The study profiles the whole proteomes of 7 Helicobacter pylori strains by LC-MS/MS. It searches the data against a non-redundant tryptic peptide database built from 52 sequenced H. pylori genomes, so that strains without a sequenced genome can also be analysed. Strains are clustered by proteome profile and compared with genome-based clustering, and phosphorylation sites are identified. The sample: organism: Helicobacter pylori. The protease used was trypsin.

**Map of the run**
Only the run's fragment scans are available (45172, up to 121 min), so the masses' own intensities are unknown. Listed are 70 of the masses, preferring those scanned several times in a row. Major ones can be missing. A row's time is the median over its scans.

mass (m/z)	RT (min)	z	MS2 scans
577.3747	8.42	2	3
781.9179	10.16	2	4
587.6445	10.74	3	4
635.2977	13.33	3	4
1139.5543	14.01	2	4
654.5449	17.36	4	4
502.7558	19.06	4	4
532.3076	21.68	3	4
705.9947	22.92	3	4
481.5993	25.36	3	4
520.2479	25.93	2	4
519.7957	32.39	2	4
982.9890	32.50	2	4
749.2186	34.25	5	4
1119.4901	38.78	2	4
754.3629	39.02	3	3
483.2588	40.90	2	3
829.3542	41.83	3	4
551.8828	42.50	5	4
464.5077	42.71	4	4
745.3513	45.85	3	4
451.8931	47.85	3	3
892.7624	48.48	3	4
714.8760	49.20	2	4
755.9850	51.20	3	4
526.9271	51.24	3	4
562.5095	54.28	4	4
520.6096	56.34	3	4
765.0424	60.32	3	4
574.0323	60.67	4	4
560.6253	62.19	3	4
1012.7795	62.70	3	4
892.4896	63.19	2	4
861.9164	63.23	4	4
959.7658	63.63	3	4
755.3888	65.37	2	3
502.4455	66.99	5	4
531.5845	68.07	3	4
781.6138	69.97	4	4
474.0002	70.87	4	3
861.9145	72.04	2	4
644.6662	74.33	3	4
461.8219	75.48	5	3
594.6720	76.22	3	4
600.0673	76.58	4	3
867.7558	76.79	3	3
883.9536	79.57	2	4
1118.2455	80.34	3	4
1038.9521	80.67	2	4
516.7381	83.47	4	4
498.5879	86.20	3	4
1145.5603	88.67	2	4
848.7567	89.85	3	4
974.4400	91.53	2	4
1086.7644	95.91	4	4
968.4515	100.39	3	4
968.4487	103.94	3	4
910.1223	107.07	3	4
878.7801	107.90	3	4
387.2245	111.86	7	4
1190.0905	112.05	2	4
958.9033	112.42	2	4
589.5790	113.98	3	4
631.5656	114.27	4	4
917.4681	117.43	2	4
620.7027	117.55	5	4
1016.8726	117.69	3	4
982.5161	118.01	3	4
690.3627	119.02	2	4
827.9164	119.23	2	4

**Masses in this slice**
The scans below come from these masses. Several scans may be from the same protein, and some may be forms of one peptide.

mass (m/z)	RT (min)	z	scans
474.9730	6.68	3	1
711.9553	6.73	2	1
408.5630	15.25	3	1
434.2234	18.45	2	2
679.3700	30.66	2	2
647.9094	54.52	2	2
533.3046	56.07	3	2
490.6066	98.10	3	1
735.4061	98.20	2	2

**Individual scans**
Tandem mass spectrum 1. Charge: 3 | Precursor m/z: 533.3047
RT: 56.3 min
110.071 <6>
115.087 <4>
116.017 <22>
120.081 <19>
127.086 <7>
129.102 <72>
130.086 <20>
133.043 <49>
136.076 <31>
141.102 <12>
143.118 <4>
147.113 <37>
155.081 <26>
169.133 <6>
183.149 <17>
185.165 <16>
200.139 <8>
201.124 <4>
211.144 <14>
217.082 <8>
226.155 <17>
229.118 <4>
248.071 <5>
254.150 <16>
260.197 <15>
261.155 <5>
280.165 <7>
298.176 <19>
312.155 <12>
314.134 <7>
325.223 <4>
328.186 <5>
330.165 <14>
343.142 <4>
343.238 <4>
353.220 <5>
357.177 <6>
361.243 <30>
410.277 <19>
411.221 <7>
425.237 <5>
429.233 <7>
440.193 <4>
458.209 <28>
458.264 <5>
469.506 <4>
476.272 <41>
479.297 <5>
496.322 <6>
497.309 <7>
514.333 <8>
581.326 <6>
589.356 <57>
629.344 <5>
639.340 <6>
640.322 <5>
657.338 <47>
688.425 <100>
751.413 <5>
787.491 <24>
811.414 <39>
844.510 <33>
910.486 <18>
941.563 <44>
Ion assignments:
- 127.086: internal-PG-28
- 129.102: y1-18
- 130.086: y1-17
- 133.043: imm. C(cam)
- 147.113: y1
- 155.081: internal-PG
- 183.149: internal-PL-28
- 200.139: b2
- 201.124: internal-LS
- 211.144: internal-PL
- 217.082: internal-DT
- 229.118: internal-LD
- 248.071: internal-SC(cam)
- 254.150: internal-PGV
- 260.197: y2
- 280.165: b3-17
- 298.176: internal-PLS
- 312.155: internal-LDT-18
- 328.186: internal-VLD
- 330.165: internal-LDT
- 343.238: y3-18
- 353.220: internal-PGVV
- 361.243: y3
- 410.277: b4
- 429.233: internal-VLDT
- 458.209: internal-PLSC(cam)
- 458.264: y4-18
- 476.272: y4
- 479.297: b5-18
- 497.309: b5
- 581.326: internal-PGVVLD
- 589.356: y5
- 629.344: a6
- 657.338: b6
- 688.425: y6
- 787.491: y7
- 811.414: b8
- 844.510: y8
- 910.486: b9
- 941.563: y9
Leading candidate: KAPLSC(cam)PGVVLDTLK
Posterior probability: 99%

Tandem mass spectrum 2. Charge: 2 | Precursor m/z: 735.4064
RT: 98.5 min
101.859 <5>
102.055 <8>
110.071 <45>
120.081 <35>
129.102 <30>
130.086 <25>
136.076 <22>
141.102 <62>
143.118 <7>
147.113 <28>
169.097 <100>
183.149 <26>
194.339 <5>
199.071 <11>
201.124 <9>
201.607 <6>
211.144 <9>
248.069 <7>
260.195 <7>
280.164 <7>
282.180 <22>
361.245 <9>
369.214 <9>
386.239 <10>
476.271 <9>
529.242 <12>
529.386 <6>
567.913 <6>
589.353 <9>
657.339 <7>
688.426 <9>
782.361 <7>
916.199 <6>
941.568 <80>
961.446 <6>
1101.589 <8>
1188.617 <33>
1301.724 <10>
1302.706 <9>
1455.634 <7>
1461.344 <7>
Against scan 1, this peptide measures about 128.09 Da lighter. Shared peaks include scan 1's y1, y2, y3, y4, y5, y6 and y9. Moved by the same mass: that scan's b4 to 282.180 (b3 here), b5 to 369.214 (b4 here), b6 to 529.242 (b5 here).
Ion assignments:
- 129.102: y1-18
- 130.086: y1-17
- 141.102: a2
- 147.113: y1
- 169.097: b2
- 183.149: internal-PL-28
- 201.124: internal-LS
- 211.144: internal-PL
- 248.069: internal-SC(cam)
- 260.195: y2
- 282.180: b3
- 361.245: y3
- 369.214: b4
- 476.271: y4
- 529.242: b5
- 589.353: y5
- 688.426: y6
- 941.568: y9
- 1101.589: y10
- 1188.617: y11
- 1301.724: y12
Leading candidate: APLSC(cam)PGVVLDTLK
Posterior probability: 99%

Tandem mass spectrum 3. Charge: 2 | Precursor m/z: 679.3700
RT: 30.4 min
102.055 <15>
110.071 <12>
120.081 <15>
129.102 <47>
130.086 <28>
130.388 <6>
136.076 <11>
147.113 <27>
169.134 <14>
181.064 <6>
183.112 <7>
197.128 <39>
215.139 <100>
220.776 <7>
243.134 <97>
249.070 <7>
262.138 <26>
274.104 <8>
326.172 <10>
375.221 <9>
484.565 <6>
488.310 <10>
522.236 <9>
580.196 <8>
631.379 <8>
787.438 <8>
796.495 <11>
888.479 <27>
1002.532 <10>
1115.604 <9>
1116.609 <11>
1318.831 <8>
Ion assignments:
- 102.055: imm. E
- 129.102: y1-18
- 130.086: y1-17
- 147.113: y1
- 215.139: a2
- 243.134: b2
- 262.138: y2
- 375.221: y3
- 488.310: y4
- 787.438: y7
- 888.479: y8
- 1002.532: y9
- 1115.604: y10
- 1116.609: y10 isotope
Leading candidate: LELNTNNALIDK
Posterior probability: 99%

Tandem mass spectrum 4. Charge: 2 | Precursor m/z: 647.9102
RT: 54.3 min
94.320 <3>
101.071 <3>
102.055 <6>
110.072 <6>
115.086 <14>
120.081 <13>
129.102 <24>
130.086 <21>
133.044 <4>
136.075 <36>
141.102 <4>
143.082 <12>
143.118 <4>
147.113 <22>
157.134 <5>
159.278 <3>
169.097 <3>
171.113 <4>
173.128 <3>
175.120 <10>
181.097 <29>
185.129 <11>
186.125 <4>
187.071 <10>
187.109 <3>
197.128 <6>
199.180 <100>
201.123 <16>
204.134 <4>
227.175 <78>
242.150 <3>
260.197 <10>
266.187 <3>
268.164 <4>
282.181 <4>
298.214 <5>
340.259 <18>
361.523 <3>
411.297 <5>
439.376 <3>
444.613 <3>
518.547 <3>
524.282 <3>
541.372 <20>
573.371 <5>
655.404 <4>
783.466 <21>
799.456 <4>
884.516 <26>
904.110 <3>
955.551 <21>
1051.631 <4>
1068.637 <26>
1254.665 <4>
Ion assignments:
- 129.102: y1-18
- 130.086: y1-17
- 141.102: internal-PA-28
- 147.113: y1
- 157.134: internal-LA-28
- 169.097: internal-PA
- 185.129: internal-LA
- 199.180: a2
- 227.175: b2
- 260.197: y2
- 282.181: internal-PAL
- 298.214: internal-ILA
- 340.259: b3
- 411.297: b4
- 541.372: y5
- 655.404: y6
- 783.466: y8
- 884.516: y9
- 955.551: y10
- 1051.631: y11-17
- 1068.637: y11
Leading candidate: IILATGANPALIK
Posterior probability: 99%

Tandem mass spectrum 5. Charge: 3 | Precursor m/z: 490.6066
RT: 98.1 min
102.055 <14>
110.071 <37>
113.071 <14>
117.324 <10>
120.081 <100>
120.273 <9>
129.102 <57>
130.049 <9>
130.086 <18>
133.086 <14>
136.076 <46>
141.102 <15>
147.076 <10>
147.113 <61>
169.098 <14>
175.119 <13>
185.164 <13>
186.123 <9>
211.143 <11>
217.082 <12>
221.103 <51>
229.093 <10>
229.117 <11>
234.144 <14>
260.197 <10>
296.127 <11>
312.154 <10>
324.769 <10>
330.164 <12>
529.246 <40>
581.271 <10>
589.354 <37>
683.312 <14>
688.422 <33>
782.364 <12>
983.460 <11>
Same neutral mass as scan 2, in a different charge state and at about the same time. Shared peaks include that scan's b2, b5, y1, y2, y5 and y6.
Ion assignments:
- 129.102: y1-18
- 130.086: y1-17
- 141.102: a2
- 147.113: y1
- 169.098: b2
- 260.197: y2
- 312.154: internal-LDT-18
- 330.164: internal-LDT
- 529.246: b5
- 589.354: y5
- 683.312: b7
- 688.422: y6
Leading candidate: APLSC(cam)PGVVLDTLK
Posterior probability: 99%

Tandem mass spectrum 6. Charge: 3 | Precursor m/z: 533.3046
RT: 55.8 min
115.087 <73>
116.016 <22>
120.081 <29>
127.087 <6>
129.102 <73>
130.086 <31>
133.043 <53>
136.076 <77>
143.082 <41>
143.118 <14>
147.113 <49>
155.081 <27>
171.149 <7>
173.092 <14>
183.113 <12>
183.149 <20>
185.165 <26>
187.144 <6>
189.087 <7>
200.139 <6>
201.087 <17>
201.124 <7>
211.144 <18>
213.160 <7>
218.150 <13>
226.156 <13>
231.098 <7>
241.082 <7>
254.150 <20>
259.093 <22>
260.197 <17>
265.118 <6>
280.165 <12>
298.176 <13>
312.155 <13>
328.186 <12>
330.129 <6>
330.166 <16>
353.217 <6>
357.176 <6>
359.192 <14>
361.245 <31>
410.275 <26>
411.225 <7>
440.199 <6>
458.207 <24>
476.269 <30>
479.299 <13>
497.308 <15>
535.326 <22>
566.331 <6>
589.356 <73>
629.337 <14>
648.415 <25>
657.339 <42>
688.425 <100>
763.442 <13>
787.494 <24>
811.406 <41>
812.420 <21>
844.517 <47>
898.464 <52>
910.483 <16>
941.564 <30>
Same precursor as scan 1. The peaks in common include that scan's y2, y3, y4, y5, y6, y7, y8 and y9.
Ion assignments:
- 127.087: internal-PG-28
- 129.102: y1-18
- 130.086: y1-17
- 133.043: imm. C(cam)
- 147.113: y1
- 155.081: internal-PG
- 183.113: b2-17
- 183.149: internal-PL-28
- 185.165: internal-VL-28
- 200.139: b2
- 201.124: internal-LS
- 211.144: internal-PL
- 213.160: internal-VL
- 254.150: internal-PGV
- 260.197: y2
- 280.165: b3-17
- 298.176: internal-PLS
- 312.155: internal-LDT-18
- 328.186: internal-VLD
- 330.166: internal-LDT
- 353.217: internal-PGVV
- 361.245: y3
- 410.275: b4
- 458.207: internal-PLSC(cam)
- 476.269: y4
- 479.299: b5-18
- 497.308: b5
- 589.356: y5
- 657.339: b6
- 688.425: y6
- 787.494: y7
- 811.406: b8
- 844.517: y8
- 910.483: b9
- 941.564: y9
Leading candidate: KAPLSC(cam)PGVVLDTLK
Posterior probability: 99%

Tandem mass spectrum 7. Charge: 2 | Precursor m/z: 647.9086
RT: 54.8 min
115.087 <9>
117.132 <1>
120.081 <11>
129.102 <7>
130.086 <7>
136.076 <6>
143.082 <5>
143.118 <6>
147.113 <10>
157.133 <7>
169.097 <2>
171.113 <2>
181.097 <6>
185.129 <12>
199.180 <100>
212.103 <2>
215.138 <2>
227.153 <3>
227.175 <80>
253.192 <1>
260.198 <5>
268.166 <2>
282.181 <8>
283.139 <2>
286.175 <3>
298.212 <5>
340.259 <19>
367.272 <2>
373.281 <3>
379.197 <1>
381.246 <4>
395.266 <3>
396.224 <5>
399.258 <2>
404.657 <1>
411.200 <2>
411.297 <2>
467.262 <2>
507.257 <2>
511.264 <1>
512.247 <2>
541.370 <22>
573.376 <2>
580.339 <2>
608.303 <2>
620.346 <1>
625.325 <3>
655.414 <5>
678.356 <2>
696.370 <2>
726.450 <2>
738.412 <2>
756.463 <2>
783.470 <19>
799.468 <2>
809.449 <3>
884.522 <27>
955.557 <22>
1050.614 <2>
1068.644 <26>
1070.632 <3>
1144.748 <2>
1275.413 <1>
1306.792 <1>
The same precursor as scan 4. Shared peaks include scan 4's y1, y2, y5, y6, y8, y9, y10 and y11.
Ion assignments:
- 129.102: y1-18
- 130.086: y1-17
- 147.113: y1
- 157.133: internal-LA-28
- 169.097: internal-PA
- 185.129: internal-LA
- 199.180: a2
- 212.103: internal-NP
- 227.175: b2
- 260.198: y2
- 268.166: internal-LAT-18
- 282.181: internal-PAL
- 283.139: internal-ANP
- 286.175: internal-LAT
- 298.212: internal-ILA
- 340.259: b3
- 373.281: y3
- 395.266: internal-PALI
- 396.224: internal-NPAL
- 399.258: internal-ILAT
- 411.297: b4
- 541.370: y5
- 655.414: y6
- 726.450: y7
- 783.470: y8
- 884.522: y9
- 955.557: y10
- 1068.644: y11
Leading candidate: IILATGANPALIK
Posterior probability: 99%

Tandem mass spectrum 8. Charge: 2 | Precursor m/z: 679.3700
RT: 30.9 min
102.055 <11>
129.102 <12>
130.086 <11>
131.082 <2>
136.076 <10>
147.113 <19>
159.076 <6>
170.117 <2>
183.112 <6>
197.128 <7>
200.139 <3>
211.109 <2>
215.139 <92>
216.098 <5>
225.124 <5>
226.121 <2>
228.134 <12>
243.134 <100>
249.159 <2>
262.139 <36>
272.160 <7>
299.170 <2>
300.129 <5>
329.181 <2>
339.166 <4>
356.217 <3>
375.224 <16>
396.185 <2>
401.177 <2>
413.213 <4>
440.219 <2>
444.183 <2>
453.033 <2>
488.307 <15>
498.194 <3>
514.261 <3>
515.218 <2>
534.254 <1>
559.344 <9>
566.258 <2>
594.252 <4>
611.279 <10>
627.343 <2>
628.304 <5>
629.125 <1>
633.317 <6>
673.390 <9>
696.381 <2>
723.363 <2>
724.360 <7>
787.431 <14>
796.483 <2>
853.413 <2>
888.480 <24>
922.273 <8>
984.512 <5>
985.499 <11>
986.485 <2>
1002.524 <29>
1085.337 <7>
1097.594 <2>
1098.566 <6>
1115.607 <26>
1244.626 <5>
Same precursor as scan 3. The peaks in common include scan 3's y1, y2, y3, y4, y7, y8, y9 and y10.
Ion assignments:
- 102.055: imm. E
- 129.102: y1-18
- 130.086: y1-17
- 147.113: y1
- 200.139: internal-LN-28
- 215.139: a2
- 216.098: internal-NT
- 225.124: b2-18
- 228.134: internal-LN
- 243.134: b2
- 262.139: y2
- 299.170: internal-NAL
- 300.129: internal-NNA
- 329.181: internal-LNT
- 356.217: b3
- 375.224: y3
- 401.177: internal-TNNA
- 413.213: internal-NNAL
- 444.183: internal-NTNN
- 488.307: y4
- 559.344: y5
- 673.390: y6
- 787.431: y7
- 853.413: b8-17
- 888.480: y8
- 984.512: y9-18
- 985.499: y9-17
- 1002.524: y9
- 1097.594: y10-18
- 1115.607: y10
Leading candidate: LELNTNNALIDK
Posterior probability: 99%

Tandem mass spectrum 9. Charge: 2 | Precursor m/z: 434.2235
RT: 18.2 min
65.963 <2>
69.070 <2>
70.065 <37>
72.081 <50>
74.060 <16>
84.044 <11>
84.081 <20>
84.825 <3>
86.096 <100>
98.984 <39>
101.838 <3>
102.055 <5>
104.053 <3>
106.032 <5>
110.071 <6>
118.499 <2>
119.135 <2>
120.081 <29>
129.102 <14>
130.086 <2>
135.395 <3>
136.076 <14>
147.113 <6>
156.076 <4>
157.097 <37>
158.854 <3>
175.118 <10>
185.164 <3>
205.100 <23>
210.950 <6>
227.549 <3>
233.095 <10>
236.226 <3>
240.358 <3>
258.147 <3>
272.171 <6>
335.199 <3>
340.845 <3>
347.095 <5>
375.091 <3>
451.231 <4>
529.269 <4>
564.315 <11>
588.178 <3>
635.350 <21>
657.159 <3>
Ion assignments:
- 74.060: a1
- 84.044: imm. E-18
- 86.096: imm. L/I
- 102.055: imm. E
- 104.053: imm. M
- 120.081: imm. F
- 175.118: y1
- 205.100: a2
- 233.095: b2
- 451.231: y3
- 564.315: y4
- 635.350: y5
Leading candidate: TMALFER
Posterior probability: 90%

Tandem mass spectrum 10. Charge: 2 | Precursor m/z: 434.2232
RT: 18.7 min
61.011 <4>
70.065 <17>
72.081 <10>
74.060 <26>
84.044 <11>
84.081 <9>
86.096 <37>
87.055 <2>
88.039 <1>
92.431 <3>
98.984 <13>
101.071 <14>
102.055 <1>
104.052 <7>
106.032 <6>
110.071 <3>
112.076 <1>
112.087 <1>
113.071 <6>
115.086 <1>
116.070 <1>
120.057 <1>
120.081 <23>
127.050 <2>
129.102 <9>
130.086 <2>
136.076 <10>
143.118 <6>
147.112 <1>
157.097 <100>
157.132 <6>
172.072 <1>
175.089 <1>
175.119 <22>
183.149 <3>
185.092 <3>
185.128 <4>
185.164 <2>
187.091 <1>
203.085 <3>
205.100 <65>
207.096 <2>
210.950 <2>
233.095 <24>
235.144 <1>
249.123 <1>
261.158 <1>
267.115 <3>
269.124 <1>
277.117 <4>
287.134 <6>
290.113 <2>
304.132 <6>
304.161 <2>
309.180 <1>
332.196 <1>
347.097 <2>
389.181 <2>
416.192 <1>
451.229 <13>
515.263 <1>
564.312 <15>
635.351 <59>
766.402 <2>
The same precursor as scan 9. The peaks in common include scan 9's b2, y1, y3, y4 and y5.
Ion assignments:
- 74.060: a1
- 84.044: imm. E-18
- 86.096: imm. L/I
- 102.055: imm. E
- 104.052: imm. M
- 112.087: imm. R-17
- 120.081: imm. F
- 157.132: internal-AL-28
- 175.089: internal-MA-28
- 175.119: y1
- 185.128: internal-AL
- 203.085: internal-MA
- 205.100: a2
- 233.095: b2
- 249.123: internal-FE-28
- 261.158: internal-LF
- 277.117: internal-FE
- 287.134: y2-17
- 304.132: b3
- 304.161: y2
- 332.196: internal-ALF
- 451.229: y3
- 564.312: y4
- 635.351: y5
Leading candidate: TMALFER
Posterior probability: 99%

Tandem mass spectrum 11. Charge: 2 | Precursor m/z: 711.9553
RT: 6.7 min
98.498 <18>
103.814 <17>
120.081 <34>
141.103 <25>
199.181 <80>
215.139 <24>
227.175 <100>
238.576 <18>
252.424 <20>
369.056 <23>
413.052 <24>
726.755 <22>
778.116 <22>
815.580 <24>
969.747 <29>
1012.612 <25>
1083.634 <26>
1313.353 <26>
Against scan 4, this peptide measures about 128.09 Da heavier. The peaks in common include scan 4's b2. Shifted by that mass: scan 4's y9 to 1012.612 (y10 here), y10 to 1083.634 (y11 here).
Ion assignments:
- 199.181: a2
- 227.175: b2
- 1012.612: y10
- 1083.634: y11
Leading candidate: IILATGANPALIKK
Posterior probability: 60%

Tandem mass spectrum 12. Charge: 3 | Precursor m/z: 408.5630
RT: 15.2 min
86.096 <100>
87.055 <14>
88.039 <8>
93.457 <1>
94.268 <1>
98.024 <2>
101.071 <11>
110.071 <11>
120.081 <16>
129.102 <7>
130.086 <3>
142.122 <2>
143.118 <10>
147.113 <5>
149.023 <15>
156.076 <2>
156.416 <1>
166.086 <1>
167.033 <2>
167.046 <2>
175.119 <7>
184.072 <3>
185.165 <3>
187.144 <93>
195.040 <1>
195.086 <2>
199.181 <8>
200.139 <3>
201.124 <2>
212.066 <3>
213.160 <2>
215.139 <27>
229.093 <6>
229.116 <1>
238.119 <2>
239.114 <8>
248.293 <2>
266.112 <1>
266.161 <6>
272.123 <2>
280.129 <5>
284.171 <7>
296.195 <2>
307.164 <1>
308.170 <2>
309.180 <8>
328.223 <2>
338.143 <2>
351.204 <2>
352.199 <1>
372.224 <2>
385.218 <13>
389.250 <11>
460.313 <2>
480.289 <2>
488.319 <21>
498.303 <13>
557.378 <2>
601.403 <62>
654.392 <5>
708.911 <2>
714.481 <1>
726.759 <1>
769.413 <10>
Ion assignments:
- 86.096: imm. L/I
- 87.055: a1
- 88.039: imm. D
- 110.071: imm. H
- 129.102: y1-18
- 130.086: y1-17
- 147.113: y1
- 212.066: b2-17
- 229.093: b2
- 266.161: y2-18
- 272.123: internal-DGV
- 284.171: y2
- 352.199: internal-ITH
- 385.218: y3
- 480.289: y4-18
- 498.303: y4
- 654.392: y6
- 769.413: y7
Leading candidate: NNLIDGVITHK
Posterior probability: 99%

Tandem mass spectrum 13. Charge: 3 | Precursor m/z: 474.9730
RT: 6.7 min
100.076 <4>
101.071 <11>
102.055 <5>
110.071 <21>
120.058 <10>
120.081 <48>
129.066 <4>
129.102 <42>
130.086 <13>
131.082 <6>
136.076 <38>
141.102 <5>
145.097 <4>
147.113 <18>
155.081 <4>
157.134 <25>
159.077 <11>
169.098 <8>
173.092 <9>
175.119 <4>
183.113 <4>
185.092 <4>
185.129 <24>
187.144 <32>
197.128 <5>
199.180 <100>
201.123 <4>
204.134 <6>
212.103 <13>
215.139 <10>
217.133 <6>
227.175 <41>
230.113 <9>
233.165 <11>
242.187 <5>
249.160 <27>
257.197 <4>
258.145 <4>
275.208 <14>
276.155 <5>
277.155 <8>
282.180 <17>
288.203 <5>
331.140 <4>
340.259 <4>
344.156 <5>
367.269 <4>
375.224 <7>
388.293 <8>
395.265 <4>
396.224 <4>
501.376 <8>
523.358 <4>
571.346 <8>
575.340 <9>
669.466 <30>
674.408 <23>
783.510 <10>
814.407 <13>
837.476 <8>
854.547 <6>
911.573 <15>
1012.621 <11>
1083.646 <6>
Compared with scan 4, this peptide measures about 128.09 Da heavier. Recurring here: that scan's b2, b3 and y1. Shifted by that mass: that scan's y2 to 388.293 (y3 here), y5 to 669.466 (y6 here), y6 to 783.510 (y7 here), y8 to 911.573 (y9 here), y9 to 1012.621 (y10 here).
Ion assignments:
- 129.102: y1-18
- 130.086: y1-17
- 147.113: y1
- 199.180: a2
- 212.103: internal-ATG-18
- 227.175: b2
- 230.113: internal-ATG
- 257.197: y2-18
- 275.208: y2
- 282.180: internal-PAL
- 340.259: b3
- 344.156: internal-TGAN
- 388.293: y3
- 395.265: internal-PALI
- 396.224: internal-NPAL
- 501.376: y4
- 523.358: internal-PALIK
- 669.466: y6
- 783.510: y7
- 854.547: y8
- 911.573: y9
- 1012.621: y10
- 1083.646: y11
Leading candidate: IILATGANPALIKK
Posterior probability: 99%

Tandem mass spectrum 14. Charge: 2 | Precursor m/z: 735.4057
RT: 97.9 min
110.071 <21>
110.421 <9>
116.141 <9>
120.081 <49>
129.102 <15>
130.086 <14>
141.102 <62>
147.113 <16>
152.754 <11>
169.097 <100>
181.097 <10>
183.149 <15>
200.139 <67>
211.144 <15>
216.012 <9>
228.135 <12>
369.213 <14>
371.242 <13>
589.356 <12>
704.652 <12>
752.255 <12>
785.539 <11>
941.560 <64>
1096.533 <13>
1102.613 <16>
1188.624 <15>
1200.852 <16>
The same neutral mass as scan 5, at another charge and at about the same time. Recurring here: that scan's b2, y1 and y5.
Ion assignments:
- 129.102: y1-18
- 130.086: y1-17
- 141.102: a2
- 147.113: y1
- 169.097: b2
- 183.149: internal-PL-28
- 211.144: internal-PL
- 369.213: b4
- 589.356: y5
- 941.560: y9
- 1188.624: y11
Leading candidate: APLSC(cam)PGVVLDTLK
Posterior probability: 90%

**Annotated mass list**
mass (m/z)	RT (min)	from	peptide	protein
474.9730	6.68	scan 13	IILATGANPALIKK	Oxidoreductase (A0A1Q9J888)
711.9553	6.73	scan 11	IILATGANPALIKK (uncertain)	Oxidoreductase (A0A1Q9J888), if the peptide is right
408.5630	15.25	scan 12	NNLIDGVITHK	Oxidoreductase (A0A1Q9J888)
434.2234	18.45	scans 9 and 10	TMALFER	Oxidoreductase (A0A1Q9J888)
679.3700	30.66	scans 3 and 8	LELNTNNALIDK	Oxidoreductase (A0A1Q9J888)
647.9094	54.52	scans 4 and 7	IILATGANPALIK	Oxidoreductase (A0A1Q9J888)
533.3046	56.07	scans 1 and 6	KAPLSC(cam)PGVVLDTLK	Oxidoreductase (A0A1Q9J888)
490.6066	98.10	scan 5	APLSC(cam)PGVVLDTLK	Oxidoreductase (A0A1Q9J888)
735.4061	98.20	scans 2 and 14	APLSC(cam)PGVVLDTLK	Oxidoreductase (A0A1Q9J888)

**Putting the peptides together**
- Scans 1, 2, 3, 4, 5, 6, 7, 8, 9, 10, 12, 13 and 14: 7 peptides of Oxidoreductase (BIZ48_06360, A0A1Q9J888). These scans cover residues 53-67, 105-111, 224-234, 242-255 and 306-317 of its 410 residues. Scan 11 may belong here too.